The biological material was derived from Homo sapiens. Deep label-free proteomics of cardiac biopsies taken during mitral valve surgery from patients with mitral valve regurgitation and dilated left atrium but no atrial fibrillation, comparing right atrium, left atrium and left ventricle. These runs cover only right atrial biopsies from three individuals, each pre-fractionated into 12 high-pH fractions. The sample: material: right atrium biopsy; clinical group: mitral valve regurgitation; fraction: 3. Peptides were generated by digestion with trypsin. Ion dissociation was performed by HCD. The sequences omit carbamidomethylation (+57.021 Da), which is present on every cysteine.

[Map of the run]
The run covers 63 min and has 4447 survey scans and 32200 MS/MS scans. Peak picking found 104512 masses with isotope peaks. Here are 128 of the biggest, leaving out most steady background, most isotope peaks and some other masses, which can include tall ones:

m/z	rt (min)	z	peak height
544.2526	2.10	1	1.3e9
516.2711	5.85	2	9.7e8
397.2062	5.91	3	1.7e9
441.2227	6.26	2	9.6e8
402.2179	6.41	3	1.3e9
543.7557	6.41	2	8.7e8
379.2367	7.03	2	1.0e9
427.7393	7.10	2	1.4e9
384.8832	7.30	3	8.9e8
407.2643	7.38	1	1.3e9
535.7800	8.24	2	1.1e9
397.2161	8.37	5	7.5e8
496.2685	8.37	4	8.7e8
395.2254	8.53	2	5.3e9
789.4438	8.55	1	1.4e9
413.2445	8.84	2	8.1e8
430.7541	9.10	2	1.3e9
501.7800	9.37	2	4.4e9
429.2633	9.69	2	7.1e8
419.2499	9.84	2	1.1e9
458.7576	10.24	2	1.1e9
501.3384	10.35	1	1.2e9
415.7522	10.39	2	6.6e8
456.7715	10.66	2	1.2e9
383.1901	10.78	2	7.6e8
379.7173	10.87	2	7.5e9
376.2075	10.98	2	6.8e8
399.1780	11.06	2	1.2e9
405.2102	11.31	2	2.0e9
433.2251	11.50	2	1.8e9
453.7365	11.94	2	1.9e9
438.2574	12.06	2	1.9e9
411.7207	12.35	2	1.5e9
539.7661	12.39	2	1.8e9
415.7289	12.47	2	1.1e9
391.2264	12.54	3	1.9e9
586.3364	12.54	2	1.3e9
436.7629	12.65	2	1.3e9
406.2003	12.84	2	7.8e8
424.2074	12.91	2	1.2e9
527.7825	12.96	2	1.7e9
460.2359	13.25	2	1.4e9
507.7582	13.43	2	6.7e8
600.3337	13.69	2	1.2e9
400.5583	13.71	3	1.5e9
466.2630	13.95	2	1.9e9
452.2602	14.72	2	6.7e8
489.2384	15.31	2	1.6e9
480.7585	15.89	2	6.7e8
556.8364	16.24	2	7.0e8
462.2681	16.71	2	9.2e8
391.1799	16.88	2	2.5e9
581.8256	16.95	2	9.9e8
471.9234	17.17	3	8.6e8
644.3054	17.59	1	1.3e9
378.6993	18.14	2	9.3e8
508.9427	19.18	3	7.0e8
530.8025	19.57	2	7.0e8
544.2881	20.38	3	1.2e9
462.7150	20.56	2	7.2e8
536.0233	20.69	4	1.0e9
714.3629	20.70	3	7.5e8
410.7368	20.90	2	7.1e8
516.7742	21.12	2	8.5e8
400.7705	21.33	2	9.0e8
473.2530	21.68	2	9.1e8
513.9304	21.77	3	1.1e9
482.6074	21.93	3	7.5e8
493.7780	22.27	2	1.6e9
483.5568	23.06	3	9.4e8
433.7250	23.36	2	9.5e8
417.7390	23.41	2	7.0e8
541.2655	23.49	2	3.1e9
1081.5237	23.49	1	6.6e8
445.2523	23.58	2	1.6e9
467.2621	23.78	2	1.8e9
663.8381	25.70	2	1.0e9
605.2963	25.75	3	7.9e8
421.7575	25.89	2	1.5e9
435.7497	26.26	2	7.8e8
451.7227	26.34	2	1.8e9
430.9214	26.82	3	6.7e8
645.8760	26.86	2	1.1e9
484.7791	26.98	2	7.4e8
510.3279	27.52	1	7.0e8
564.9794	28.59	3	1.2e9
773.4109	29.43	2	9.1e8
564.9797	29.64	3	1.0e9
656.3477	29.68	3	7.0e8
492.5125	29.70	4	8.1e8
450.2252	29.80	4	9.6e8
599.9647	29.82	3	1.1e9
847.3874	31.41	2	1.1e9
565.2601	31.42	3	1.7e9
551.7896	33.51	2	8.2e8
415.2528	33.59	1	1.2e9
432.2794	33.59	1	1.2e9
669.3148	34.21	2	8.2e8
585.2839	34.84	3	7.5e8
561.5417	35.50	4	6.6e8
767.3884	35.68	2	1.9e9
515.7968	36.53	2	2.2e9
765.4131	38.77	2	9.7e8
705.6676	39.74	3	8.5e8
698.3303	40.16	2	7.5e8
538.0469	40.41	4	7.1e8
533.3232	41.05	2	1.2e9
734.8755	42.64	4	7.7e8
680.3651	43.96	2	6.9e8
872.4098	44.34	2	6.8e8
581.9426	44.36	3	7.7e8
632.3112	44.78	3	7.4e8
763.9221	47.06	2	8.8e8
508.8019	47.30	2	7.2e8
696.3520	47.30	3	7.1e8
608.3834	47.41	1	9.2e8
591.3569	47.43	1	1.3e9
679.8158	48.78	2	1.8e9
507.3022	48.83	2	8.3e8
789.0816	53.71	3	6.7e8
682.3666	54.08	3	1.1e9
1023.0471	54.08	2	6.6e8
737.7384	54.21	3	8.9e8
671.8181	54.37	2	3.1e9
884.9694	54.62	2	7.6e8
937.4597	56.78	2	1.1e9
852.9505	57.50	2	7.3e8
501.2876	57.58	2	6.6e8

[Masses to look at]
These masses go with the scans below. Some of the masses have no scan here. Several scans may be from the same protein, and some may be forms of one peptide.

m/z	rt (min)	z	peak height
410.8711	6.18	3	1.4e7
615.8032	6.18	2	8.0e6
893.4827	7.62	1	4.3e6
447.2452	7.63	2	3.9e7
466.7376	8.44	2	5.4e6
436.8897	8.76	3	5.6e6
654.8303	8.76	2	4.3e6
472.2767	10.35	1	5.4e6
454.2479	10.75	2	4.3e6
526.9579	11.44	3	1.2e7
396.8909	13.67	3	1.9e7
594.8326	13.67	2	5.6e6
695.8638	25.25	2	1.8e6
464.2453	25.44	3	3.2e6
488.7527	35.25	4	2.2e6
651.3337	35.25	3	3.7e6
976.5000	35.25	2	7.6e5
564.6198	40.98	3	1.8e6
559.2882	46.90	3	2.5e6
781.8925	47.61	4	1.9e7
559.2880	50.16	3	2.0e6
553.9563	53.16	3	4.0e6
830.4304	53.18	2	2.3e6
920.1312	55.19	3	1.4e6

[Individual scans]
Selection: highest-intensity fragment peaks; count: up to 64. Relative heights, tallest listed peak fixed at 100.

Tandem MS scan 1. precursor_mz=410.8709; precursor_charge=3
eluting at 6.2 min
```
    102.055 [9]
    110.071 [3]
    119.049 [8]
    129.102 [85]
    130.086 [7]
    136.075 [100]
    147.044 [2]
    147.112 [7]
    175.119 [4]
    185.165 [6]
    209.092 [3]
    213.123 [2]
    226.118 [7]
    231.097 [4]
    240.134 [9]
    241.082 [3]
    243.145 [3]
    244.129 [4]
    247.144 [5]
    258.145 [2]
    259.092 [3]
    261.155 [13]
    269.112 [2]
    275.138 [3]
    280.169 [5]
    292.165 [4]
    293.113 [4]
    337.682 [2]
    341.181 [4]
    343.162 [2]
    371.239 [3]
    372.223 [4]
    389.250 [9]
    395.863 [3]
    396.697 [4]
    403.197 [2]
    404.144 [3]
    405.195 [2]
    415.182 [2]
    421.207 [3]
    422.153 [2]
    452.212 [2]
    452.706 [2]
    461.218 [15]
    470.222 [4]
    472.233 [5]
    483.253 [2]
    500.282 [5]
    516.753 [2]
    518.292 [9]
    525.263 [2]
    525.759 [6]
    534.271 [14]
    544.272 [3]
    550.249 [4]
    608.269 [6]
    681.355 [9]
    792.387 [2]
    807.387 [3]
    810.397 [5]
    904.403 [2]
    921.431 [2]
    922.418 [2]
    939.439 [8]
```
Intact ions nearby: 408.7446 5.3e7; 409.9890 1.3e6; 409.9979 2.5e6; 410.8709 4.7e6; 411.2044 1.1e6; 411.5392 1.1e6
Ranking: {"YKEEYEKNK": "confident"}
Source protein: Nebulette (NEBL, O76041)
Assigned peaks:
```
    102.055 [9] <Imm-E>
    110.071 [3] <?>
    119.049 [8] <?>
    129.102 [85] <y(1)-H2O>
    130.086 [7] <y(1)-NH3>
    136.075 [100] <Imm-Y>
    147.044 [2] <?>
    147.112 [7] <y(1)>
    175.119 [4] <?>
    185.165 [6] <?>
    209.092 [3] <?>
    213.123 [2] <?>
    226.118 [7] <?>
    231.097 [4] <int(EE-CO)>
    240.134 [9] <int(KE-H2O)>
    241.082 [3] <int(EE-H2O)>
    243.145 [3] <y(2)-H2O>
    244.129 [4] <y(2)-NH3>
    247.144 [5] <?>
    258.145 [2] <int(KE)>
    259.092 [3] <int(EE)>
    261.155 [13] <y(2)>
    269.112 [2] <?>
    275.138 [3] <b(2)-NH3>
    280.169 [5] <?>
    292.165 [4] <b(2)>
    293.113 [4] <int(EY)>
    337.682 [2] <?>
    341.181 [4] <y(5)^2>
    343.162 [2] <?>
    371.239 [3] <y(3)-H2O>
    372.223 [4] <y(3)-NH3>
    389.250 [9] <y(3)>
    395.863 [3] <?>
    396.697 [4] <y(6)-H2O^2>
    403.197 [2] <b(3)-H2O>
    404.144 [3] <int(EEY-H2O)>
    405.195 [2] <parent-NH3^3>
    415.182 [2] <?>
    421.207 [3] <b(3)>
    422.153 [2] <int(EEY)>
    452.212 [2] <?>
    452.706 [2] <?>
    461.218 [15] <y(7)-H2O^2>
    470.222 [4] <y(7)^2>
    472.233 [5] <?>
    483.253 [2] <?>
    500.282 [5] <y(4)-H2O>
    516.753 [2] <?>
    518.292 [9] <y(4)>
    525.263 [2] <y(8)-H2O^2>
    525.759 [6] <y(8)-NH3^2>
    534.271 [14] <y(8)^2>
    544.272 [3] <?>
    550.249 [4] <b(4)>
    608.269 [6] <?>
    681.355 [9] <y(5)>
    792.387 [2] <y(6)-H2O>
    807.387 [3] <?>
    810.397 [5] <y(6)>
    904.403 [2] <?>
    921.431 [2] <y(7)-H2O>
    922.418 [2] <y(7)-NH3>
    939.439 [8] <y(7)>
```

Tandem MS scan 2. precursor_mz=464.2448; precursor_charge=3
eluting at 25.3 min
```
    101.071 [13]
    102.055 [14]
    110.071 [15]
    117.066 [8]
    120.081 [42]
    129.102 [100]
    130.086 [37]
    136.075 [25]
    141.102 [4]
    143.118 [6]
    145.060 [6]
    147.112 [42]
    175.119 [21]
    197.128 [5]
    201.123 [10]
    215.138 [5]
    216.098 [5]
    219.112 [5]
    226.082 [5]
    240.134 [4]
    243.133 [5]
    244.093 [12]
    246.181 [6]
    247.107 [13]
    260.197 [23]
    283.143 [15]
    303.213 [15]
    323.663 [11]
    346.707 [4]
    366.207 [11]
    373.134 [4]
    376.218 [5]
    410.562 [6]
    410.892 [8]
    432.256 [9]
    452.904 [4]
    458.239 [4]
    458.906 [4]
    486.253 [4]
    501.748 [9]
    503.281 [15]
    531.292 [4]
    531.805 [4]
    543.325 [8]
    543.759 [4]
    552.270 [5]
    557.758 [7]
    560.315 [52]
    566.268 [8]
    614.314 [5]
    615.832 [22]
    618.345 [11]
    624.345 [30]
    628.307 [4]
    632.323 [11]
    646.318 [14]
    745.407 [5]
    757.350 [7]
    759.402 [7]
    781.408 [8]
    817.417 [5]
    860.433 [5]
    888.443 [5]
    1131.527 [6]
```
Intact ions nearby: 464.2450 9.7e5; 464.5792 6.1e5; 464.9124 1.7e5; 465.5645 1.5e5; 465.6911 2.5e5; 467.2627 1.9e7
Ranking: {"(pyro)-QYKKDLENEIK": "confident"}
Source protein: Nebulette (NEBL, O76041)
Assigned peaks:
```
    101.071 [13] <Imm-Q>
    102.055 [14] <Imm-E>
    110.071 [15] <?>
    117.066 [8] <?>
    120.081 [42] <?>
    129.102 [100] <y(1)-H2O>
    130.086 [37] <y(1)-NH3>
    136.075 [25] <Imm-Y>
    141.102 [4] <?>
    143.118 [6] <?>
    145.060 [6] <?>
    147.112 [42] <y(1)>
    175.119 [21] <?>
    197.128 [5] <?>
    201.123 [10] <?>
    215.138 [5] <?>
    216.098 [5] <?>
    219.112 [5] <?>
    226.082 [5] <?>
    240.134 [4] <?>
    243.133 [5] <?>
    244.093 [12] <?>
    246.181 [6] <?>
    247.107 [13] <a(2)>
    260.197 [23] <y(2)>
    283.143 [15] <?>
    303.213 [15] <?>
    323.663 [11] <b(5)^2>
    346.707 [4] <?>
    366.207 [11] <?>
    373.134 [4] <int(ENE)>
    376.218 [5] <?>
    410.562 [6] <?>
    410.892 [8] <?>
    432.256 [9] <?>
    452.904 [4] <?>
    458.239 [4] <parent-H2O^3>
    458.906 [4] <?>
    486.253 [4] <y(4)-NH3>
    501.748 [9] <b(8)^2>
    503.281 [15] <y(4)>
    531.292 [4] <b(4)>
    531.805 [4] <?>
    543.325 [8] <?>
    543.759 [4] <?>
    552.270 [5] <?>
    557.758 [7] <b(9)-NH3^2>
    560.315 [52] <?>
    566.268 [8] <b(9)^2>
    614.314 [5] <y(5)-H2O>
    615.832 [22] <?>
    618.345 [11] <?>
    624.345 [30] <?>
    628.307 [4] <b(5)-H2O>
    632.323 [11] <y(5)>
    646.318 [14] <b(5)>
    745.407 [5] <y(6)>
    757.350 [7] <?>
    759.402 [7] <b(6)>
    781.408 [8] <?>
    817.417 [5] <?>
    860.433 [5] <y(7)>
    888.443 [5] <b(7)>
    1131.527 [6] <b(9)>
```

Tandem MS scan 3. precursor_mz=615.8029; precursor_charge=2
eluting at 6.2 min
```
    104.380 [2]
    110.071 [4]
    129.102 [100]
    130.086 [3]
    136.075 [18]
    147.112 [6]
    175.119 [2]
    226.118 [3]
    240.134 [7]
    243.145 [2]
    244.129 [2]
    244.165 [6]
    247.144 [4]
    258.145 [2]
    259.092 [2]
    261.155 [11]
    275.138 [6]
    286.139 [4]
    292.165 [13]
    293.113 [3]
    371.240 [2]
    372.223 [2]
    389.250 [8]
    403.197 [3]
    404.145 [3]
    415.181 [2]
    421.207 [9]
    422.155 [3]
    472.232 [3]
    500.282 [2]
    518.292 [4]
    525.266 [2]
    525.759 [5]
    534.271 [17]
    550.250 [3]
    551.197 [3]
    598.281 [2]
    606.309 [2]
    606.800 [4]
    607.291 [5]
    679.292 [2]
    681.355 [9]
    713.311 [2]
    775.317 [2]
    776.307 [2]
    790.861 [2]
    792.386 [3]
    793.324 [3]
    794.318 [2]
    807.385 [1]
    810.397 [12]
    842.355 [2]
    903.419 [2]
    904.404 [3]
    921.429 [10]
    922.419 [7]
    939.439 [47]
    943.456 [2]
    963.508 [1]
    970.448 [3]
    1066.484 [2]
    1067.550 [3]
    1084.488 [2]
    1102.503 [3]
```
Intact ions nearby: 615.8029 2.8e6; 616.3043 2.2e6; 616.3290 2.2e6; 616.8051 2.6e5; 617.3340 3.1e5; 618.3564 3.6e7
The same neutral mass as scan 1, at another charge and at about the same time. Shared peaks include scan 1's y(1), y(2), y(3), y(4), y(5), y(6), y(7) and y(8)^2.
Ranking: {"YKEEYEKNK": "confident"}
Source protein: Nebulette (NEBL, O76041)
Assigned peaks:
```
    104.380 [2] <?>
    110.071 [4] <?>
    129.102 [100] <y(1)-H2O>
    130.086 [3] <y(1)-NH3>
    136.075 [18] <Imm-Y>
    147.112 [6] <y(1)>
    175.119 [2] <?>
    226.118 [3] <?>
    240.134 [7] <int(KE-H2O)>
    243.145 [2] <y(2)-H2O>
    244.129 [2] <y(2)-NH3>
    244.165 [6] <?>
    247.144 [4] <?>
    258.145 [2] <int(KE)>
    259.092 [2] <int(EE)>
    261.155 [11] <y(2)>
    275.138 [6] <b(2)-NH3>
    286.139 [4] <?>
    292.165 [13] <b(2)>
    293.113 [3] <int(EY)>
    371.240 [2] <y(3)-H2O>
    372.223 [2] <y(3)-NH3>
    389.250 [8] <y(3)>
    403.197 [3] <b(3)-H2O>
    404.145 [3] <int(EEY-H2O)>
    415.181 [2] <?>
    421.207 [9] <b(3)>
    422.155 [3] <int(EEY)>
    472.232 [3] <?>
    500.282 [2] <y(4)-H2O>
    518.292 [4] <y(4)>
    525.266 [2] <y(8)-H2O^2>
    525.759 [5] <y(8)-NH3^2>
    534.271 [17] <y(8)^2>
    550.250 [3] <b(4)>
    551.197 [3] <int(EEYE)>
    598.281 [2] <?>
    606.309 [2] <?>
    606.800 [4] <parent-H2O^2>
    607.291 [5] <parent-NH3^2>
    679.292 [2] <?>
    681.355 [9] <y(5)>
    713.311 [2] <b(5)>
    775.317 [2] <?>
    776.307 [2] <?>
    790.861 [2] <?>
    792.386 [3] <y(6)-H2O>
    793.324 [3] <?>
    794.318 [2] <?>
    807.385 [1] <?>
    810.397 [12] <y(6)>
    842.355 [2] <b(6)>
    903.419 [2] <?>
    904.404 [3] <?>
    921.429 [10] <y(7)-H2O>
    922.419 [7] <y(7)-NH3>
    939.439 [47] <y(7)>
    943.456 [2] <?>
    963.508 [1] <?>
    970.448 [3] <b(7)>
    1066.484 [2] <b(8)-H2O>
    1067.550 [3] <?>
    1084.488 [2] <b(8)>
    1102.503 [3] <?>
```

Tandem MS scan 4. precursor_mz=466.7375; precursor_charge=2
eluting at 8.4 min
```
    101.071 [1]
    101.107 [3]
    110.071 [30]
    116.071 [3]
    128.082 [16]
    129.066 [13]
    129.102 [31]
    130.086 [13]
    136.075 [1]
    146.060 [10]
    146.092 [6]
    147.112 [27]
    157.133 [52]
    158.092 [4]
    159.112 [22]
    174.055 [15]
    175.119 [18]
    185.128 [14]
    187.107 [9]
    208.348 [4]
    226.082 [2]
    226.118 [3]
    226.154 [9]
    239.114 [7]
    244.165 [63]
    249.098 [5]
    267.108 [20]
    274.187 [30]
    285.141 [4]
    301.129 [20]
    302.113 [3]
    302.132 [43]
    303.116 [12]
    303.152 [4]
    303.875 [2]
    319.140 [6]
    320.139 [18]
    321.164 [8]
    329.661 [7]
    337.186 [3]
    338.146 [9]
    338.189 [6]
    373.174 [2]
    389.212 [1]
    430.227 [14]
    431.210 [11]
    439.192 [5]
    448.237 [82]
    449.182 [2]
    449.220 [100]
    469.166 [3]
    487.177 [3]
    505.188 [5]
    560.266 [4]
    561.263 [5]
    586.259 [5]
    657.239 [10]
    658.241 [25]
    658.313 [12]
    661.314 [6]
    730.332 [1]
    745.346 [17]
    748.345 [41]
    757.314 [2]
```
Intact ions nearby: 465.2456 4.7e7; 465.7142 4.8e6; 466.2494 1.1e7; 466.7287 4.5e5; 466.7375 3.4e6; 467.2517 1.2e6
Ranking: {"ALSTNSDPK": "confident"}
Source protein: 3-oxoacyl-[acyl-carrier-protein] synthase, mitochondrial (OXSM, Q9NWU1)
Assigned peaks:
```
    101.071 [1] <?>
    101.107 [3] <Imm-K>
    110.071 [30] <?>
    116.071 [3] <?>
    128.082 [16] <?>
    129.066 [13] <?>
    129.102 [31] <y(1)-H2O>
    130.086 [13] <y(1)-NH3>
    136.075 [1] <?>
    146.060 [10] <?>
    146.092 [6] <?>
    147.112 [27] <y(1)>
    157.133 [52] <a(2)>
    158.092 [4] <?>
    159.112 [22] <?>
    174.055 [15] <?>
    175.119 [18] <?>
    185.128 [14] <b(2)>
    187.107 [9] <?>
    208.348 [4] <?>
    226.082 [2] <?>
    226.118 [3] <?>
    226.154 [9] <y(2)-H2O>
    239.114 [7] <?>
    244.165 [63] <y(2)>
    249.098 [5] <?>
    267.108 [20] <?>
    274.187 [30] <?>
    285.141 [4] <?>
    301.129 [20] <?>
    302.113 [3] <?>
    302.132 [43] <?>
    303.116 [12] <?>
    303.152 [4] <?>
    303.875 [2] <?>
    319.140 [6] <?>
    320.139 [18] <?>
    321.164 [8] <?>
    329.661 [7] <?>
    337.186 [3] <?>
    338.146 [9] <?>
    338.189 [6] <?>
    373.174 [2] <?>
    389.212 [1] <?>
    430.227 [14] <?>
    431.210 [11] <?>
    439.192 [5] <?>
    448.237 [82] <?>
    449.182 [2] <?>
    449.220 [100] <?>
    469.166 [3] <?>
    487.177 [3] <?>
    505.188 [5] <?>
    560.266 [4] <y(5)>
    561.263 [5] <?>
    586.259 [5] <?>
    657.239 [10] <?>
    658.241 [25] <?>
    658.313 [12] <?>
    661.314 [6] <y(6)>
    730.332 [1] <y(7)-H2O>
    745.346 [17] <?>
    748.345 [41] <y(7)>
    757.314 [2] <?>
```

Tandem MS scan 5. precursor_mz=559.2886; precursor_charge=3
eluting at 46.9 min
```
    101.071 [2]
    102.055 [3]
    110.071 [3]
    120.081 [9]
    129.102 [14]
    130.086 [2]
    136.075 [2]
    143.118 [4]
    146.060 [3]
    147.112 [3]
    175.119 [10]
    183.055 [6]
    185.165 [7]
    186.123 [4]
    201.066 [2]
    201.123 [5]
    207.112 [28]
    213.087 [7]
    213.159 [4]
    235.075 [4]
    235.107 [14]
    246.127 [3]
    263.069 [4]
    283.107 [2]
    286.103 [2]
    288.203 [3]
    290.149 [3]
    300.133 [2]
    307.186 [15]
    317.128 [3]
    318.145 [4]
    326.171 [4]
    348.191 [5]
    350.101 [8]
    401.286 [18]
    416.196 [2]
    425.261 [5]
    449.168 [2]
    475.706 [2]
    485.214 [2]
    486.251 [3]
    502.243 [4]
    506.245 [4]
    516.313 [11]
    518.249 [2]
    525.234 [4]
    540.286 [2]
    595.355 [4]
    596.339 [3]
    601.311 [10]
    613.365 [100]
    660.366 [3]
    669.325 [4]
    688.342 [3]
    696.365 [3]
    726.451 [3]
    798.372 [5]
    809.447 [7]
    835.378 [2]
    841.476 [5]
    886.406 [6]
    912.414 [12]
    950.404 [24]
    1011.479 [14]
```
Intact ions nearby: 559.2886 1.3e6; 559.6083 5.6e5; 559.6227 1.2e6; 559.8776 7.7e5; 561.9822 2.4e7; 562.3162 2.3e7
Ranking: {"GKGMQVSM(ox)DIPDILR": "confident"}
Source protein: Nebulette (NEBL, O76041)
Assigned peaks:
```
    101.071 [2] <Imm-Q>
    102.055 [3] <?>
    110.071 [3] <?>
    120.081 [9] <?>
    129.102 [14] <?>
    130.086 [2] <?>
    136.075 [2] <?>
    143.118 [4] <?>
    146.060 [3] <?>
    147.112 [3] <?>
    175.119 [10] <y(1)>
    183.055 [6] <?>
    185.165 [7] <?>
    186.123 [4] <b(2)>
    201.066 [2] <?>
    201.123 [5] <?>
    207.112 [28] <?>
    213.087 [7] <int(PD)>
    213.159 [4] <?>
    235.075 [4] <int(SM(ox))>
    235.107 [14] <?>
    246.127 [3] <?>
    263.069 [4] <int(M(ox)D)>
    283.107 [2] <?>
    286.103 [2] <?>
    288.203 [3] <y(2)>
    290.149 [3] <?>
    300.133 [2] <?>
    307.186 [15] <y(5)^2>
    317.128 [3] <int(GMQ)>
    318.145 [4] <?>
    326.171 [4] <int(DIP)>
    348.191 [5] <?>
    350.101 [8] <int(SM(ox)D)>
    401.286 [18] <y(3)>
    416.196 [2] <int(GMQV)>
    425.261 [5] <?>
    449.168 [2] <int(VSM(ox)D)>
    475.706 [2] <b(9)^2>
    485.214 [2] <b(5)-NH3>
    486.251 [3] <?>
    502.243 [4] <b(5)>
    506.245 [4] <?>
    516.313 [11] <y(4)>
    518.249 [2] <?>
    525.234 [4] <?>
    540.286 [2] <?>
    595.355 [4] <y(5)-H2O>
    596.339 [3] <y(5)-NH3>
    601.311 [10] <b(6)>
    613.365 [100] <y(5)>
    660.366 [3] <?>
    669.325 [4] <?>
    688.342 [3] <b(7)>
    696.365 [3] <?>
    726.451 [3] <y(6)>
    798.372 [5] <?>
    809.447 [7] <?>
    835.378 [2] <b(8)>
    841.476 [5] <y(7)>
    886.406 [6] <b(9)-CH4SO>
    912.414 [12] <?>
    950.404 [24] <b(9)>
    1011.479 [14] <?>
```

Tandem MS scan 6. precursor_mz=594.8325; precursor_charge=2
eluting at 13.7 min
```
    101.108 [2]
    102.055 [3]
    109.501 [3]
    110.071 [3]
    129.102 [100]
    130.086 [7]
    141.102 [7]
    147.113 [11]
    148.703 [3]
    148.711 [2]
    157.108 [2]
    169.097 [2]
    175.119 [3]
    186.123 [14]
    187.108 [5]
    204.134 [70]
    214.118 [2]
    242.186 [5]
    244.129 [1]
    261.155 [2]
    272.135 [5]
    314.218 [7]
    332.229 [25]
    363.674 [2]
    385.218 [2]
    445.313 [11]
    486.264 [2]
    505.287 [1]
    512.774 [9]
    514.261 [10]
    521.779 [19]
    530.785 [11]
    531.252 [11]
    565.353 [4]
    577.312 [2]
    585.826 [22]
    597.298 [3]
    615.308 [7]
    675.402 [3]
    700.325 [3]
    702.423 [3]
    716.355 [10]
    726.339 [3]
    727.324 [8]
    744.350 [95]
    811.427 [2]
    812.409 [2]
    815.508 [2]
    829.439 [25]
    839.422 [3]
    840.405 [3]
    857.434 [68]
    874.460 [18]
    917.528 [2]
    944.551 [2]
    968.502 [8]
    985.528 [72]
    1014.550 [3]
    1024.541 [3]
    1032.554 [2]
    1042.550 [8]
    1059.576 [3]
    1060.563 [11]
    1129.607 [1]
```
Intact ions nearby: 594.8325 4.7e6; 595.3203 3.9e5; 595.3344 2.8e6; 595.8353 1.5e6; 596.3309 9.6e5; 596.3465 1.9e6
Ranking: {"RDLETEIKGK": "confident"}
Source protein: Nebulette (NEBL, O76041)
Assigned peaks:
```
    101.108 [2] <Imm-K>
    102.055 [3] <Imm-E>
    109.501 [3] <?>
    110.071 [3] <?>
    129.102 [100] <y(1)-H2O>
    130.086 [7] <y(1)-NH3>
    141.102 [7] <?>
    147.113 [11] <y(1)>
    148.703 [3] <?>
    148.711 [2] <?>
    157.108 [2] <?>
    169.097 [2] <?>
    175.119 [3] <?>
    186.123 [14] <y(2)-H2O>
    187.108 [5] <y(2)-NH3>
    204.134 [70] <y(2)>
    214.118 [2] <?>
    242.186 [5] <int(IK)>
    244.129 [1] <?>
    261.155 [2] <?>
    272.135 [5] <b(2)>
    314.218 [7] <y(3)-H2O>
    332.229 [25] <y(3)>
    363.674 [2] <b(6)-H2O^2>
    385.218 [2] <b(3)>
    445.313 [11] <y(4)>
    486.264 [2] <a(4)>
    505.287 [1] <?>
    512.774 [9] <b(9)-H2O^2>
    514.261 [10] <b(4)>
    521.779 [19] <b(9)^2>
    530.785 [11] <?>
    531.252 [11] <?>
    565.353 [4] <?>
    577.312 [2] <?>
    585.826 [22] <parent-H2O^2>
    597.298 [3] <b(5)-H2O>
    615.308 [7] <b(5)>
    675.402 [3] <y(6)>
    700.325 [3] <?>
    702.423 [3] <?>
    716.355 [10] <a(6)>
    726.339 [3] <b(6)-H2O>
    727.324 [8] <b(6)-NH3>
    744.350 [95] <b(6)>
    811.427 [2] <?>
    812.409 [2] <?>
    815.508 [2] <?>
    829.439 [25] <a(7)>
    839.422 [3] <b(7)-H2O>
    840.405 [3] <b(7)-NH3>
    857.434 [68] <b(7)>
    874.460 [18] <?>
    917.528 [2] <y(8)>
    944.551 [2] <?>
    968.502 [8] <b(8)-NH3>
    985.528 [72] <b(8)>
    1014.550 [3] <y(9)-H2O>
    1024.541 [3] <b(9)-H2O>
    1032.554 [2] <y(9)>
    1042.550 [8] <b(9)>
    1059.576 [3] <?>
    1060.563 [11] <?>
    1129.607 [1] <?>
```

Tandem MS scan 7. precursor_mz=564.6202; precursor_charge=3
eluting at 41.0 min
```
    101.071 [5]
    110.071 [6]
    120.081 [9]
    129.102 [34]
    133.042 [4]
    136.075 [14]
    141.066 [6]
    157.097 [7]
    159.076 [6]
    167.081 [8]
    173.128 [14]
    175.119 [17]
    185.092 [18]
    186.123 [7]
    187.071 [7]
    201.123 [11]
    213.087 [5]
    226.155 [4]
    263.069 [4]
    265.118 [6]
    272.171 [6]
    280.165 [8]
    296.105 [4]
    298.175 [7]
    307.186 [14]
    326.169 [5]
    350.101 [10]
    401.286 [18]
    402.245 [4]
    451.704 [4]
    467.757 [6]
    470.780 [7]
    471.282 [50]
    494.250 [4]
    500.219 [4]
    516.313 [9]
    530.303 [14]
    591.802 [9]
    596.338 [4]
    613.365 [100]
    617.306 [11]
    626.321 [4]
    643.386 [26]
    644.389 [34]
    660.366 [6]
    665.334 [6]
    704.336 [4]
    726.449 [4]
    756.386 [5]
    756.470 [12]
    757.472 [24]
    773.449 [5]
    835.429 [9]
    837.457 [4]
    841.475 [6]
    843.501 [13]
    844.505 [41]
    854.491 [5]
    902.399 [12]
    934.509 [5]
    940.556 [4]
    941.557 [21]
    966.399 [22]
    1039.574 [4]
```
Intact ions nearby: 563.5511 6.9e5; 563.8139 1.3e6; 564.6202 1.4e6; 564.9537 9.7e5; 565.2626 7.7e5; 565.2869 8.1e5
Against scan 5, the neutral mass is about 15.99 Da heavier. Recurring here: scan 5's b(2), y(1), y(3), y(4), y(5), y(5)^2, y(6) and y(7). Shifted by that mass: that scan's b(6) to 617.31, b(7) to 704.34, b(9) to 966.40.
Ranking: {"GKGM(ox)QVSM(ox)DIPDILR": "confident"}
Source protein: Nebulette (NEBL, O76041)
Assigned peaks:
```
    101.071 [5] <Imm-Q>
    110.071 [6] <?>
    120.081 [9] <?>
    129.102 [34] <?>
    133.042 [4] <?>
    136.075 [14] <?>
    141.066 [6] <?>
    157.097 [7] <?>
    159.076 [6] <?>
    167.081 [8] <?>
    173.128 [14] <?>
    175.119 [17] <y(1)>
    185.092 [18] <?>
    186.123 [7] <b(2)>
    187.071 [7] <?>
    201.123 [11] <?>
    213.087 [5] <?>
    226.155 [4] <?>
    263.069 [4] <?>
    265.118 [6] <?>
    272.171 [6] <?>
    280.165 [8] <?>
    296.105 [4] <?>
    298.175 [7] <?>
    307.186 [14] <y(5)^2>
    326.169 [5] <int(DIP)>
    350.101 [10] <int(SM(ox)D)>
    401.286 [18] <y(3)>
    402.245 [4] <?>
    451.704 [4] <?>
    467.757 [6] <?>
    470.780 [7] <?>
    471.282 [50] <?>
    494.250 [4] <?>
    500.219 [4] <?>
    516.313 [9] <y(4)>
    530.303 [14] <?>
    591.802 [9] <?>
    596.338 [4] <y(5)-NH3>
    613.365 [100] <y(5)>
    617.306 [11] <b(6)>
    626.321 [4] <?>
    643.386 [26] <?>
    644.389 [34] <?>
    660.366 [6] <?>
    665.334 [6] <?>
    704.336 [4] <b(7)>
    726.449 [4] <y(6)>
    756.386 [5] <?>
    756.470 [12] <?>
    757.472 [24] <?>
    773.449 [5] <?>
    835.429 [9] <?>
    837.457 [4] <?>
    841.475 [6] <y(7)>
    843.501 [13] <?>
    844.505 [41] <?>
    854.491 [5] <?>
    902.399 [12] <b(9)-CH4SO>
    934.509 [5] <?>
    940.556 [4] <?>
    941.557 [21] <?>
    966.399 [22] <b(9)>
    1039.574 [4] <?>
```
Likely interfering peptide: ADPSILQNLR, charge 2, m/z 563.81; its peaks: 187.07: b(2); 402.25: y(3); 530.30: y(4); 643.39: y(5); 756.47: y(6); 843.50: y(7); 940.56: y(8)

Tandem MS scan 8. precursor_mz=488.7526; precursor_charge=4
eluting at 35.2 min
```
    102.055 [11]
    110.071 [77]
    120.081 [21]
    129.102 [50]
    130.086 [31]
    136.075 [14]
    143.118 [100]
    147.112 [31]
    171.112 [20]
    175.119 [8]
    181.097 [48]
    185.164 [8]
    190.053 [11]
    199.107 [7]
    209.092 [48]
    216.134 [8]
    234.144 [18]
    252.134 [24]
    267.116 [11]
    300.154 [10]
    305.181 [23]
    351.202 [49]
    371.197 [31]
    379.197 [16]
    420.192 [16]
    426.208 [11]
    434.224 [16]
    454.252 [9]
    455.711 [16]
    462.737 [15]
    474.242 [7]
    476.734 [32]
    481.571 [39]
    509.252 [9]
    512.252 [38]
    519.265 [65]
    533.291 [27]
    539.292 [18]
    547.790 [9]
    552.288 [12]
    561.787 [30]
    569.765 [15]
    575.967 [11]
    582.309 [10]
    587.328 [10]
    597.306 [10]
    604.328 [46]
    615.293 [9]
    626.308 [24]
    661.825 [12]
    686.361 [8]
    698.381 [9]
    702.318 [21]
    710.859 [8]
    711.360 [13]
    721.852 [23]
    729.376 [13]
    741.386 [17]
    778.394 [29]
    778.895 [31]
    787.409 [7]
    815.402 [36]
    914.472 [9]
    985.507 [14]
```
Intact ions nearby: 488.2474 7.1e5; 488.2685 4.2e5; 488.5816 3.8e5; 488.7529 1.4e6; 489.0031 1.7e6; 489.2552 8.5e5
Ranking: {"EPAVIGRPDFEHAVEASK": "confident"}
Source protein: Nebulette (NEBL, O76041)
Assigned peaks:
```
    102.055 [11] <a(1)>
    110.071 [77] <Imm-H>
    120.081 [21] <Imm-F>
    129.102 [50] <y(1)-H2O>
    130.086 [31] <y(1)-NH3>
    136.075 [14] <?>
    143.118 [100] <int(AV-CO)>
    147.112 [31] <y(1)>
    171.112 [20] <int(AV)>
    175.119 [8] <?>
    181.097 [48] <?>
    185.164 [8] <?>
    190.053 [11] <?>
    199.107 [7] <a(2)>
    209.092 [48] <b(2)-H2O>
    216.134 [8] <y(2)-H2O>
    234.144 [18] <y(2)>
    252.134 [24] <?>
    267.116 [11] <?>
    300.154 [10] <int(AVE)>
    305.181 [23] <y(3)>
    351.202 [49] <?>
    371.197 [31] <y(7)^2>
    379.197 [16] <b(4)-H2O>
    420.192 [16] <?>
    426.208 [11] <int(GRPD)>
    434.224 [16] <y(4)>
    454.252 [9] <?>
    455.711 [16] <?>
    462.737 [15] <?>
    474.242 [7] <?>
    476.734 [32] <?>
    481.571 [39] <y(13)^3>
    509.252 [9] <y(9)^2>
    512.252 [38] <?>
    519.265 [65] <y(14)^3>
    533.291 [27] <y(5)>
    539.292 [18] <?>
    547.790 [9] <?>
    552.288 [12] <y(15)^3>
    561.787 [30] <?>
    569.765 [15] <?>
    575.967 [11] <y(16)^3>
    582.309 [10] <?>
    587.328 [10] <?>
    597.306 [10] <?>
    604.328 [46] <y(6)>
    615.293 [9] <y(11)^2>
    626.308 [24] <?>
    661.825 [12] <?>
    686.361 [8] <?>
    698.381 [9] <?>
    702.318 [21] <?>
    710.859 [8] <?>
    711.360 [13] <?>
    721.852 [23] <y(13)^2>
    729.376 [13] <?>
    741.386 [17] <y(7)>
    778.394 [29] <y(14)^2>
    778.895 [31] <y(14)^2 M+1>
    787.409 [7] <?>
    815.402 [36] <b(15)-H2O^2>
    914.472 [9] <?>
    985.507 [14] <?>
```

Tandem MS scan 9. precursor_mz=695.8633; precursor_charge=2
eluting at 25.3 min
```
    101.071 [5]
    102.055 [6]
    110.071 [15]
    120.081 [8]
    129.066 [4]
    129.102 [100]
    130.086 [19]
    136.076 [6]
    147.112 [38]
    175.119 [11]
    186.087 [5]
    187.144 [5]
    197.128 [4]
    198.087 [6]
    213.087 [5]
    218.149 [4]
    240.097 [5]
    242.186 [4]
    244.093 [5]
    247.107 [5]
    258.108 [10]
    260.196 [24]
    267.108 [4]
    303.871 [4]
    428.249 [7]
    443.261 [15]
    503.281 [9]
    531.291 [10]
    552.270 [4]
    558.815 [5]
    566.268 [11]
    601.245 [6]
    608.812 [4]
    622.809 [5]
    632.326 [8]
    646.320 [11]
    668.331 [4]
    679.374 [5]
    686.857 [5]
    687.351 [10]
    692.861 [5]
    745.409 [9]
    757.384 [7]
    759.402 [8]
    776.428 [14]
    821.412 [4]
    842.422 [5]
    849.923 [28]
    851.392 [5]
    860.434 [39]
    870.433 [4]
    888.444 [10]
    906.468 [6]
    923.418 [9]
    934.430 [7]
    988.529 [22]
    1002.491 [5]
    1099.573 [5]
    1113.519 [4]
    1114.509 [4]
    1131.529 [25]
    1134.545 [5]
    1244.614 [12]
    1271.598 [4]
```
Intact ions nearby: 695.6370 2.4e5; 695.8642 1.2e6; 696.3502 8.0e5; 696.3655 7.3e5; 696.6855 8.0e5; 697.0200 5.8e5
The same neutral mass as scan 2, in a different charge state and at about the same time. Shared peaks include scan 2's b(9), b(9)^2, y(1), y(2), y(4), y(5), y(6) and y(7).
Ranking: {"(pyro)-QYKKDLENEIK": "confident"}
Source protein: Nebulette (NEBL, O76041)
Assigned peaks:
```
    101.071 [5] <Imm-Q>
    102.055 [6] <Imm-E>
    110.071 [15] <?>
    120.081 [8] <?>
    129.066 [4] <?>
    129.102 [100] <y(1)-H2O>
    130.086 [19] <y(1)-NH3>
    136.076 [6] <Imm-Y>
    147.112 [38] <y(1)>
    175.119 [11] <?>
    186.087 [5] <?>
    187.144 [5] <?>
    197.128 [4] <?>
    198.087 [6] <?>
    213.087 [5] <?>
    218.149 [4] <?>
    240.097 [5] <?>
    242.186 [4] <y(2)-H2O>
    244.093 [5] <int(EN)>
    247.107 [5] <a(2)>
    258.108 [10] <?>
    260.196 [24] <y(2)>
    267.108 [4] <?>
    303.871 [4] <?>
    428.249 [7] <?>
    443.261 [15] <?>
    503.281 [9] <y(4)>
    531.291 [10] <b(4)>
    552.270 [4] <?>
    558.815 [5] <y(9)^2>
    566.268 [11] <b(9)^2>
    601.245 [6] <?>
    608.812 [4] <?>
    622.809 [5] <b(10)^2>
    632.326 [8] <y(5)>
    646.320 [11] <b(5)>
    668.331 [4] <?>
    679.374 [5] <?>
    686.857 [5] <parent-H2O^2>
    687.351 [10] <parent-NH3^2>
    692.861 [5] <?>
    745.409 [9] <y(6)>
    757.384 [7] <?>
    759.402 [8] <b(6)>
    776.428 [14] <?>
    821.412 [4] <?>
    842.422 [5] <y(7)-H2O>
    849.923 [28] <?>
    851.392 [5] <?>
    860.434 [39] <y(7)>
    870.433 [4] <b(7)-H2O>
    888.444 [10] <b(7)>
    906.468 [6] <?>
    923.418 [9] <?>
    934.430 [7] <?>
    988.529 [22] <y(8)>
    1002.491 [5] <b(8)>
    1099.573 [5] <?>
    1113.519 [4] <b(9)-H2O>
    1114.509 [4] <b(9)-NH3>
    1131.529 [25] <b(9)>
    1134.545 [5] <?>
    1244.614 [12] <b(10)>
    1271.598 [4] <?>
```

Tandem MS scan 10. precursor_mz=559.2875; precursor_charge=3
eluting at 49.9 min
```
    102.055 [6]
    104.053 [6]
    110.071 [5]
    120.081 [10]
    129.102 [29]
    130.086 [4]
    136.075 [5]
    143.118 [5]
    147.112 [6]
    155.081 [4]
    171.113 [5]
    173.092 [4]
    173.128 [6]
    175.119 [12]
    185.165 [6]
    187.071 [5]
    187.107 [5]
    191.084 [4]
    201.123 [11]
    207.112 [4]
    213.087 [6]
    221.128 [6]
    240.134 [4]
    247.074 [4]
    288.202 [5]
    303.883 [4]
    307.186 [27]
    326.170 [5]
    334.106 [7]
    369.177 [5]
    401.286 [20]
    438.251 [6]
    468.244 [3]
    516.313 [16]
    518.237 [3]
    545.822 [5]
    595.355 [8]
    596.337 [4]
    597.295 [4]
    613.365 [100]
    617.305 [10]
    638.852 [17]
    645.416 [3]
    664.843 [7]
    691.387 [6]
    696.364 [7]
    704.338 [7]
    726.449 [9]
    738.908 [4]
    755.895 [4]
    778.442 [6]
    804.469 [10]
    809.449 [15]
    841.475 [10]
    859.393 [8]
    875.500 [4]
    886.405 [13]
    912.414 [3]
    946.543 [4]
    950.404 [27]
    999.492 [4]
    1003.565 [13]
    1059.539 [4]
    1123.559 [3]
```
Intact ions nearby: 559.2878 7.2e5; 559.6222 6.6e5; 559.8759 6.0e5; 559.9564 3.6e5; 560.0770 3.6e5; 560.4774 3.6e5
The same precursor as scan 5, but 3 min later. A modification may sit on another residue here, which would move the fragments between the two sites. The peaks in common include that scan's y(1), y(2), y(3), y(4), y(5), y(5)^2, y(6) and y(7).
Ranking: {"GKGM(ox)QVSMDIPDILR": "confident"}
Source protein: Nebulette (NEBL, O76041)
Assigned peaks:
```
    102.055 [6] <?>
    104.053 [6] <Imm-M>
    110.071 [5] <?>
    120.081 [10] <?>
    129.102 [29] <?>
    130.086 [4] <?>
    136.075 [5] <?>
    143.118 [5] <?>
    147.112 [6] <?>
    155.081 [4] <?>
    171.113 [5] <?>
    173.092 [4] <?>
    173.128 [6] <?>
    175.119 [12] <y(1)>
    185.165 [6] <?>
    187.071 [5] <?>
    187.107 [5] <int(VS)>
    191.084 [4] <?>
    201.123 [11] <?>
    207.112 [4] <?>
    213.087 [6] <int(PD)>
    221.128 [6] <?>
    240.134 [4] <?>
    247.074 [4] <int(MD)>
    288.202 [5] <y(2)>
    303.883 [4] <?>
    307.186 [27] <y(5)^2>
    326.170 [5] <int(DIP)>
    334.106 [7] <int(SMD)>
    369.177 [5] <?>
    401.286 [20] <y(3)>
    438.251 [6] <?>
    468.244 [3] <?>
    516.313 [16] <y(4)>
    518.237 [3] <b(5)>
    545.822 [5] <?>
    595.355 [8] <y(5)-H2O>
    596.337 [4] <y(5)-NH3>
    597.295 [4] <?>
    613.365 [100] <y(5)>
    617.305 [10] <b(6)>
    638.852 [17] <?>
    645.416 [3] <?>
    664.843 [7] <?>
    691.387 [6] <?>
    696.364 [7] <?>
    704.338 [7] <b(7)>
    726.449 [9] <y(6)>
    738.908 [4] <?>
    755.895 [4] <?>
    778.442 [6] <?>
    804.469 [10] <?>
    809.449 [15] <?>
    841.475 [10] <y(7)>
    859.393 [8] <?>
    875.500 [4] <?>
    886.405 [13] <b(9)-CH4SO>
    912.414 [3] <?>
    946.543 [4] <?>
    950.404 [27] <b(9)>
    999.492 [4] <b(10)-CH4SO>
    1003.565 [13] <?>
    1059.539 [4] <y(9)>
    1123.559 [3] <?>
```

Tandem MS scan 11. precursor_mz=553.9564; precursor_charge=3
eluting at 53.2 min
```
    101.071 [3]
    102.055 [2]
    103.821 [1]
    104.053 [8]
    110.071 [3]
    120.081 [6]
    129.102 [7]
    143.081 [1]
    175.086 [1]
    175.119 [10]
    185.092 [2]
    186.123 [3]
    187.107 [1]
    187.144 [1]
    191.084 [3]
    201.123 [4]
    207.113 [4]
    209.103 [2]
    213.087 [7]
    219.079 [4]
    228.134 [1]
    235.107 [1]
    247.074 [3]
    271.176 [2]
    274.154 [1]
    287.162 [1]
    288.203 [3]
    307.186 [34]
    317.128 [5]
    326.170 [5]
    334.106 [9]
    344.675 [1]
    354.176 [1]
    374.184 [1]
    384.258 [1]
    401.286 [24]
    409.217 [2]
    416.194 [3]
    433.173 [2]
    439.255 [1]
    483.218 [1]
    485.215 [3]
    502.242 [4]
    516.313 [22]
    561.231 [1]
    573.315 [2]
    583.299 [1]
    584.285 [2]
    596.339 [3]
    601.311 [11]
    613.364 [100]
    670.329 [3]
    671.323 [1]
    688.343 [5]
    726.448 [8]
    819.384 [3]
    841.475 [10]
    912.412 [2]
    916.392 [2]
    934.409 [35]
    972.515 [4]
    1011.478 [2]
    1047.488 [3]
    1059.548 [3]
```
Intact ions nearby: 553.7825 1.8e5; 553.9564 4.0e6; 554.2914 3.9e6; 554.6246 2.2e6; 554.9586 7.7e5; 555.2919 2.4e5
Relative to scan 10, this peptide measures about 15.99 Da lighter. Shared peaks include scan 10's y(2), y(3), y(4), y(5), y(5)^2, y(6), y(7) and y(9). Moved by the same mass: scan 10's b(5) to 502.24, b(6) to 601.31, b(7) to 688.34, b(9) to 934.41.
Ranking: {"GKGMQVSMDIPDILR": "confident"}
Source protein: Nebulette (NEBL, O76041)
Assigned peaks:
```
    101.071 [3] <Imm-Q>
    102.055 [2] <?>
    103.821 [1] <?>
    104.053 [8] <Imm-M>
    110.071 [3] <?>
    120.081 [6] <?>
    129.102 [7] <?>
    143.081 [1] <?>
    175.086 [1] <?>
    175.119 [10] <y(1)>
    185.092 [2] <int(PD-CO)>
    186.123 [3] <b(2)>
    187.107 [1] <int(VS)>
    187.144 [1] <?>
    191.084 [3] <int(SM-CO)>
    201.123 [4] <?>
    207.113 [4] <?>
    209.103 [2] <?>
    213.087 [7] <int(PD)>
    219.079 [4] <int(SM)>
    228.134 [1] <int(QV)>
    235.107 [1] <?>
    247.074 [3] <int(MD)>
    271.176 [2] <y(2)-NH3>
    274.154 [1] <?>
    287.162 [1] <?>
    288.203 [3] <y(2)>
    307.186 [34] <y(5)^2>
    317.128 [5] <int(GMQ)>
    326.170 [5] <int(DIP)>
    334.106 [9] <int(SMD)>
    344.675 [1] <b(7)^2>
    354.176 [1] <?>
    374.184 [1] <b(4)>
    384.258 [1] <y(3)-NH3>
    401.286 [24] <y(3)>
    409.217 [2] <?>
    416.194 [3] <int(GMQV)>
    433.173 [2] <int(VSMD)>
    439.255 [1] <int(IPDI)>
    483.218 [1] <?>
    485.215 [3] <b(5)-NH3>
    502.242 [4] <b(5)>
    516.313 [22] <y(4)>
    561.231 [1] <?>
    573.315 [2] <a(6)>
    583.299 [1] <b(6)-H2O>
    584.285 [2] <b(6)-NH3>
    596.339 [3] <y(5)-NH3>
    601.311 [11] <b(6)>
    613.364 [100] <y(5)>
    670.329 [3] <b(7)-H2O>
    671.323 [1] <?>
    688.343 [5] <b(7)>
    726.448 [8] <y(6)>
    819.384 [3] <b(8)>
    841.475 [10] <y(7)>
    912.412 [2] <?>
    916.392 [2] <b(9)-H2O>
    934.409 [35] <b(9)>
    972.515 [4] <y(8)>
    1011.478 [2] <?>
    1047.488 [3] <b(10)>
    1059.548 [3] <y(9)>
```

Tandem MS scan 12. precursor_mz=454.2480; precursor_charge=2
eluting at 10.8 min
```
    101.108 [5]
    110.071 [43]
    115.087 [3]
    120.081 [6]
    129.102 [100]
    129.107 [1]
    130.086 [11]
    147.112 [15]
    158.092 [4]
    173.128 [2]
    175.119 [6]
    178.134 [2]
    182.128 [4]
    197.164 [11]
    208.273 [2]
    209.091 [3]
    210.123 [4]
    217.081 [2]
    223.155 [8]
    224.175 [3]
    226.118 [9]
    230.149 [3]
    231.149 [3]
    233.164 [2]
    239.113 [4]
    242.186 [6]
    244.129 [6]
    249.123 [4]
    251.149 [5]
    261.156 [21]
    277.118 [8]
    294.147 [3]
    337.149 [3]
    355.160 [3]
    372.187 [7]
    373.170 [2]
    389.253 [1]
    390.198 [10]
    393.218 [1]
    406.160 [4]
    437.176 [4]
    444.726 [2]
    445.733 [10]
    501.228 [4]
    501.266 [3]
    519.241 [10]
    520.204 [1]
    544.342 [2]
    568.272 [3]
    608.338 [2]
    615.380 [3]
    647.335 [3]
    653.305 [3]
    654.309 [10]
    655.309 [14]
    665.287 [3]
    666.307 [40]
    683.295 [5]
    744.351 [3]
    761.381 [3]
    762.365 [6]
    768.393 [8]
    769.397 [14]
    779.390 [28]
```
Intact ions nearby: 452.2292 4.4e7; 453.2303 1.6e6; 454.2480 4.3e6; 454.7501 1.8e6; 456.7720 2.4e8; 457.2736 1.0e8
Ranking: {"KLFEENK": "confident"}
Source protein: Nebulette (NEBL, O76041)
Assigned peaks:
```
    101.108 [5] <a(1)>
    110.071 [43] <?>
    115.087 [3] <?>
    120.081 [6] <Imm-F>
    129.102 [100] <y(1)-H2O>
    129.107 [1] <?>
    130.086 [11] <y(1)-NH3>
    147.112 [15] <y(1)>
    158.092 [4] <?>
    173.128 [2] <?>
    175.119 [6] <?>
    178.134 [2] <?>
    182.128 [4] <?>
    197.164 [11] <?>
    208.273 [2] <?>
    209.091 [3] <?>
    210.123 [4] <?>
    217.081 [2] <?>
    223.155 [8] <?>
    224.175 [3] <b(2)-H2O>
    226.118 [9] <?>
    230.149 [3] <?>
    231.149 [3] <?>
    233.164 [2] <?>
    239.113 [4] <?>
    242.186 [6] <b(2)>
    244.129 [6] <y(2)-NH3>
    249.123 [4] <?>
    251.149 [5] <?>
    261.156 [21] <y(2)>
    277.118 [8] <?>
    294.147 [3] <?>
    337.149 [3] <?>
    355.160 [3] <?>
    372.187 [7] <y(3)-H2O>
    373.170 [2] <y(3)-NH3>
    389.253 [1] <b(3)>
    390.198 [10] <y(3)>
    393.218 [1] <?>
    406.160 [4] <int(FEE)>
    437.176 [4] <?>
    444.726 [2] <?>
    445.733 [10] <parent-NH3^2>
    501.228 [4] <y(4)-H2O>
    501.266 [3] <b(4)-NH3>
    519.241 [10] <y(4)>
    520.204 [1] <int(FEEN)>
    544.342 [2] <?>
    568.272 [3] <?>
    608.338 [2] <?>
    615.380 [3] <?>
    647.335 [3] <b(5)>
    653.305 [3] <?>
    654.309 [10] <?>
    655.309 [14] <?>
    665.287 [3] <?>
    666.307 [40] <y(5)>
    683.295 [5] <?>
    744.351 [3] <b(6)-NH3>
    761.381 [3] <b(6)>
    762.365 [6] <y(6)-NH3>
    768.393 [8] <?>
    769.397 [14] <?>
    779.390 [28] <y(6)>
```

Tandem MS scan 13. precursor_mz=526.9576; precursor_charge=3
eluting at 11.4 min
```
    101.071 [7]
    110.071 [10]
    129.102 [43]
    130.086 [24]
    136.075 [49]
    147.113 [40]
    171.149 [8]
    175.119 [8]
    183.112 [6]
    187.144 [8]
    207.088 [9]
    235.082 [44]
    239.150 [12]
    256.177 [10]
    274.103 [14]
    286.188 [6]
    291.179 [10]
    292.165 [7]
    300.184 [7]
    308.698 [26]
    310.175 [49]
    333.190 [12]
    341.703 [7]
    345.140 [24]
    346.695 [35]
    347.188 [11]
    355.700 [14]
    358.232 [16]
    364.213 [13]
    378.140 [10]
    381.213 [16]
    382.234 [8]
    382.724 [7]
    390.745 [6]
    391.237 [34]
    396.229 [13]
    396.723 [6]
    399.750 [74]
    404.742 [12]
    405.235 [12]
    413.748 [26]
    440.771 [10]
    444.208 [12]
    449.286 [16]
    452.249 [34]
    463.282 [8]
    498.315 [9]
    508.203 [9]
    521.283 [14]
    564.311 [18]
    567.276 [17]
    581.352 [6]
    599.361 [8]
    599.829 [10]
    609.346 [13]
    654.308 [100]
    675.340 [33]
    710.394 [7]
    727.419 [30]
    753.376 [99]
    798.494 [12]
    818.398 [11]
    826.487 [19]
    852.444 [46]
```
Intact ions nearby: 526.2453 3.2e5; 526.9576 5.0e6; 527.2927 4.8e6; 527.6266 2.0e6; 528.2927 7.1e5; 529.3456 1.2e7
Ranking: {"VRKNTQVVSDAAYK": "confident"}
Source protein: Nebulette (NEBL, O76041)
Assigned peaks:
```
    101.071 [7] <Imm-Q>
    110.071 [10] <?>
    129.102 [43] <y(1)-H2O>
    130.086 [24] <y(1)-NH3>
    136.075 [49] <Imm-Y>
    147.113 [40] <y(1)>
    171.149 [8] <?>
    175.119 [8] <?>
    183.112 [6] <?>
    187.144 [8] <?>
    207.088 [9] <?>
    235.082 [44] <?>
    239.150 [12] <b(2)-NH3>
    256.177 [10] <b(2)>
    274.103 [14] <int(SDA)>
    286.188 [6] <?>
    291.179 [10] <b(5)-H2O^2>
    292.165 [7] <y(2)-H2O>
    300.184 [7] <b(5)^2>
    308.698 [26] <?>
    310.175 [49] <y(2)>
    333.190 [12] <?>
    341.703 [7] <?>
    345.140 [24] <int(SDAA)>
    346.695 [35] <?>
    347.188 [11] <?>
    355.700 [14] <b(6)-NH3^2>
    358.232 [16] <?>
    364.213 [13] <b(6)^2>
    378.140 [10] <?>
    381.213 [16] <y(3)>
    382.234 [8] <?>
    382.724 [7] <?>
    390.745 [6] <?>
    391.237 [34] <?>
    396.229 [13] <?>
    396.723 [6] <?>
    399.750 [74] <?>
    404.742 [12] <b(7)-H2O^2>
    405.235 [12] <b(7)-NH3^2>
    413.748 [26] <b(7)^2>
    440.771 [10] <?>
    444.208 [12] <?>
    449.286 [16] <?>
    452.249 [34] <y(4)>
    463.282 [8] <b(8)^2>
    498.315 [9] <b(4)>
    508.203 [9] <?>
    521.283 [14] <parent-NH3^3>
    564.311 [18] <b(10)^2>
    567.276 [17] <y(5)>
    581.352 [6] <b(5)-H2O>
    599.361 [8] <b(5)>
    599.829 [10] <b(11)^2>
    609.346 [13] <?>
    654.308 [100] <y(6)>
    675.340 [33] <?>
    710.394 [7] <b(6)-NH3>
    727.419 [30] <b(6)>
    753.376 [99] <y(7)>
    798.494 [12] <a(7)>
    818.398 [11] <?>
    826.487 [19] <b(7)>
    852.444 [46] <y(8)>
```

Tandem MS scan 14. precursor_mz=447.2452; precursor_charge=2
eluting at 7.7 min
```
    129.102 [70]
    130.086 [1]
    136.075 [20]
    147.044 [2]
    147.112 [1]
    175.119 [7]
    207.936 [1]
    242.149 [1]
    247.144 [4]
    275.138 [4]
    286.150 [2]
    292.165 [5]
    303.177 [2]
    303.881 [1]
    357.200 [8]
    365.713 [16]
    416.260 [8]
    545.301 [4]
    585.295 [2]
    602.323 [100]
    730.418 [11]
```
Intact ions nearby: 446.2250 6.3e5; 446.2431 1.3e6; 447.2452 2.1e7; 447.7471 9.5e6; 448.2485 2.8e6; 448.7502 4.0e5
Ranking: {"YKGELQR": "confident"}
Source protein: Nebulette (NEBL, O76041)
Assigned peaks:
```
    129.102 [70] <?>
    130.086 [1] <?>
    136.075 [20] <Imm-Y>
    147.044 [2] <?>
    147.112 [1] <?>
    175.119 [7] <y(1)>
    207.936 [1] <?>
    242.149 [1] <int(LQ)>
    247.144 [4] <?>
    275.138 [4] <b(2)-NH3>
    286.150 [2] <y(2)-NH3>
    292.165 [5] <b(2)>
    303.177 [2] <y(2)>
    303.881 [1] <?>
    357.200 [8] <y(6)-NH3^2>
    365.713 [16] <y(6)^2>
    416.260 [8] <y(3)>
    545.301 [4] <y(4)>
    585.295 [2] <y(5)-NH3>
    602.323 [100] <y(5)>
    730.418 [11] <y(6)>
```

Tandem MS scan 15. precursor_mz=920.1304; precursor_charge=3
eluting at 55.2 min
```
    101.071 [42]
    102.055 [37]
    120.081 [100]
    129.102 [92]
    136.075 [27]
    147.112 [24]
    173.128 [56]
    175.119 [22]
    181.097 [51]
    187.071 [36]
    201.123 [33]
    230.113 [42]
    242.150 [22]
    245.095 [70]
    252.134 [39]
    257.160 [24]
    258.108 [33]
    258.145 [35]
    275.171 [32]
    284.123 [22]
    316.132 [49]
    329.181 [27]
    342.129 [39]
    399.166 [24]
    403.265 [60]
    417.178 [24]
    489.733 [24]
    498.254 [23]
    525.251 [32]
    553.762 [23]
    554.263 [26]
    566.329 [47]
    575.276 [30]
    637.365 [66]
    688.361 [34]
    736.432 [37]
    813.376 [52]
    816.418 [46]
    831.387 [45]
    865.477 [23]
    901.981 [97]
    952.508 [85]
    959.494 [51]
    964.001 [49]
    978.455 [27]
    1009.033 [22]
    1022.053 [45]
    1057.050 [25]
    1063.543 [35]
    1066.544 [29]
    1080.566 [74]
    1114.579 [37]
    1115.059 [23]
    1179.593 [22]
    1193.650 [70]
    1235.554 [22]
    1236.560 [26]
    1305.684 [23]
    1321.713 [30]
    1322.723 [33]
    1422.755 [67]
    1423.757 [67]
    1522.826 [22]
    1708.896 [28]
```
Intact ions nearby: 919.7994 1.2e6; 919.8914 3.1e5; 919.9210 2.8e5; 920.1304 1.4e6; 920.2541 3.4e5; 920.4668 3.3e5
Ranking: {"M(ox)PATIDSVFAGEVTQLQSEVAYKQK isolated at M+2": "tentative", "M(ox)PATIDSVFAGEVTQ(deam)LQSEVAYKQK isolated at M+1": "tentative"}
Source protein: Nebulette (NEBL, O76041)
Assigned peaks, taking the likeliest candidate:
```
    101.071 [42] <Imm-Q>
    102.055 [37] <Imm-E>
    120.081 [100] <Imm-F>
    129.102 [92] <y(1)-H2O>
    136.075 [27] <Imm-Y>
    147.112 [24] <y(1)>
    173.128 [56] <int(VT-CO)>
    175.119 [22] <?>
    181.097 [51] <b(2)-CH4SO>
    187.071 [36] <int(GE)>
    201.123 [33] <int(VT)>
    230.113 [42] <int(TQ)>
    242.150 [22] <int(QL)>
    245.095 [70] <b(2)>
    252.134 [39] <b(3)-CH4SO>
    257.160 [24] <y(2)-H2O>
    258.108 [33] <int(AGE)>
    258.145 [35] <y(2)-NH3>
    275.171 [32] <y(2)>
    284.123 [22] <?>
    316.132 [49] <b(3)>
    329.181 [27] <int(VTQ)>
    342.129 [39] <?>
    399.166 [24] <b(4)-H2O>
    403.265 [60] <y(3)>
    417.178 [24] <b(4)>
    489.733 [24] <?>
    498.254 [23] <int(PATID)>
    525.251 [32] <?>
    553.762 [23] <?>
    554.263 [26] <?>
    566.329 [47] <y(4)>
    575.276 [30] <?>
    637.365 [66] <y(5)>
    688.361 [34] <?>
    736.432 [37] <y(6)>
    813.376 [52] <b(8)-H2O>
    816.418 [46] <?>
    831.387 [45] <b(8)>
    865.477 [23] <y(7)>
    901.981 [97] <?>
    952.508 [85] <y(8)>
    959.494 [51] <?>
    964.001 [49] <?>
    978.455 [27] <b(9)>
    1009.033 [22] <?>
    1022.053 [45] <?>
    1057.050 [25] <?>
    1063.543 [35] <y(9)-NH3>
    1066.544 [29] <?>
    1080.566 [74] <y(9)>
    1114.579 [37] <?>
    1115.059 [23] <?>
    1179.593 [22] <?>
    1193.650 [70] <y(10)>
    1235.554 [22] <b(12)>
    1236.560 [26] <b(12) M+1>
    1305.684 [23] <?>
    1321.713 [30] <y(11)>
    1322.723 [33] <y(11) M+1>
    1422.755 [67] <y(12)>
    1423.757 [67] <y(12) M+1>
    1522.826 [22] <?>
    1708.896 [28] <?>
```

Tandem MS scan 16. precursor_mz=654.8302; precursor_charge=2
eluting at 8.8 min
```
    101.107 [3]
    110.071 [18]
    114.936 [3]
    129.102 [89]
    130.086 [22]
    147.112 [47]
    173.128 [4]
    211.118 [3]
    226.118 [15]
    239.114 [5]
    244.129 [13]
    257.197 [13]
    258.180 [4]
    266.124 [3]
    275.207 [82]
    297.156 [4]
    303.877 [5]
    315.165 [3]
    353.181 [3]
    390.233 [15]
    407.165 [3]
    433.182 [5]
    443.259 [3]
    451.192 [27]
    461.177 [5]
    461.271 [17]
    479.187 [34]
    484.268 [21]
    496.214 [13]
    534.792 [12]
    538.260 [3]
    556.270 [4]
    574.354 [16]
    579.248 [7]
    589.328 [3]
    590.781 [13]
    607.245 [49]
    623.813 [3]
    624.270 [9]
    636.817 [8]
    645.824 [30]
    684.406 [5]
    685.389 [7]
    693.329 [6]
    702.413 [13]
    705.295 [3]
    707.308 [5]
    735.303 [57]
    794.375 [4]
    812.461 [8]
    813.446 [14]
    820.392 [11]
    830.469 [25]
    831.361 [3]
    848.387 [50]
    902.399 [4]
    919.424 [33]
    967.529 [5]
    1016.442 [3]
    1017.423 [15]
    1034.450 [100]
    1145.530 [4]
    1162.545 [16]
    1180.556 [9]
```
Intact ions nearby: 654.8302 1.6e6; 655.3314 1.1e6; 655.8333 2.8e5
Ranking: {"(pyro)-QETHQQLADKK": "confident"}
Source protein: Small ribosomal subunit protein uS5m (MRPS5, P82675)
Assigned peaks:
```
    101.107 [3] <Imm-K>
    110.071 [18] <Imm-H>
    114.936 [3] <?>
    129.102 [89] <y(1)-H2O>
    130.086 [22] <y(1)-NH3>
    147.112 [47] <y(1)>
    173.128 [4] <?>
    211.118 [3] <int(TH-CO)>
    226.118 [15] <?>
    239.114 [5] <int(TH)>
    244.129 [13] <int(DK)>
    257.197 [13] <y(2)-H2O>
    258.180 [4] <y(2)-NH3>
    266.124 [3] <int(HQ)>
    275.207 [82] <y(2)>
    297.156 [4] <?>
    303.877 [5] <?>
    315.165 [3] <int(ADK)>
    353.181 [3] <?>
    390.233 [15] <y(3)>
    407.165 [3] <?>
    433.182 [5] <?>
    443.259 [3] <y(4)-H2O>
    451.192 [27] <a(4)>
    461.177 [5] <b(4)-H2O>
    461.271 [17] <y(4)>
    479.187 [34] <b(4)>
    484.268 [21] <y(8)^2>
    496.214 [13] <int(ETHQ)>
    534.792 [12] <y(9)^2>
    538.260 [3] <?>
    556.270 [4] <?>
    574.354 [16] <y(5)>
    579.248 [7] <a(5)>
    589.328 [3] <?>
    590.781 [13] <?>
    607.245 [49] <b(5)>
    623.813 [3] <?>
    624.270 [9] <?>
    636.817 [8] <?>
    645.824 [30] <parent-H2O^2>
    684.406 [5] <y(6)-H2O>
    685.389 [7] <y(6)-NH3>
    693.329 [6] <?>
    702.413 [13] <y(6)>
    705.295 [3] <?>
    707.308 [5] <a(6)>
    735.303 [57] <b(6)>
    794.375 [4] <?>
    812.461 [8] <y(7)-H2O>
    813.446 [14] <y(7)-NH3>
    820.392 [11] <a(7)>
    830.469 [25] <y(7)>
    831.361 [3] <b(7)-NH3>
    848.387 [50] <b(7)>
    902.399 [4] <b(8)-NH3>
    919.424 [33] <b(8)>
    967.529 [5] <y(8)>
    1016.442 [3] <b(9)-H2O>
    1017.423 [15] <b(9)-NH3>
    1034.450 [100] <b(9)>
    1145.530 [4] <?>
    1162.545 [16] <b(10)>
    1180.556 [9] <?>
```

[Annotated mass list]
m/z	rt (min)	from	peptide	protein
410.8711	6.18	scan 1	YKEEYEKNK	NEBL
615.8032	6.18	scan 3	YKEEYEKNK	NEBL
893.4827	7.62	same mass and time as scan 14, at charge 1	YKGELQR	NEBL
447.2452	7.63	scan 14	YKGELQR	NEBL
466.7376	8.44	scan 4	ALSTNSDPK	OXSM
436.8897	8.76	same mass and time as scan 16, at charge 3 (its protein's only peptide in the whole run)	(pyro)-QETHQQLADKK	MRPS5 (rests on one peptide)
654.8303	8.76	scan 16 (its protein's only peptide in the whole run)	(pyro)-QETHQQLADKK	MRPS5 (rests on one peptide)
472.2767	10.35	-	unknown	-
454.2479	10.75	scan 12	KLFEENK	NEBL
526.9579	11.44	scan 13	VRKNTQVVSDAAYK	NEBL
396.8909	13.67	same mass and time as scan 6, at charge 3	RDLETEIKGK	NEBL
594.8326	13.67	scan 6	RDLETEIKGK	NEBL
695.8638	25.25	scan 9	(pyro)-QYKKDLENEIK	NEBL
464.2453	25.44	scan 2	(pyro)-QYKKDLENEIK	NEBL
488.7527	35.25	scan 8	EPAVIGRPDFEHAVEASK	NEBL
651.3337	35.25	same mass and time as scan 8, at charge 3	EPAVIGRPDFEHAVEASK	NEBL
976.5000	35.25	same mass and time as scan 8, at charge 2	EPAVIGRPDFEHAVEASK	NEBL
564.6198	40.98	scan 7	GKGM(ox)QVSM(ox)DIPDILR	NEBL
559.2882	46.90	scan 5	GKGMQVSM(ox)DIPDILR	NEBL
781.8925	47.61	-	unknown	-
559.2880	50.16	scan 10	GKGM(ox)QVSMDIPDILR	NEBL
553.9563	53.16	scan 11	GKGMQVSMDIPDILR	NEBL
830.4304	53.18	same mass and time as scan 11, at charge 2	GKGMQVSMDIPDILR	NEBL
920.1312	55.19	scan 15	M(ox)PATIDSVFAGEVTQLQSEVAYKQK isolated at M+2 (uncertain)	NEBL

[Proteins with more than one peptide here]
- Scans 1, 2, 3, 5, 6, 7, 8, 9, 10, 11, 12, 13, 14 and 15: 9 peptides of Nebulette (NEBL, O76041). These scans cover residues 105-129, 207-224, 306-312, 339-347, 488-497, 522-547, 688-694 and 809-822 of its 1014 residues.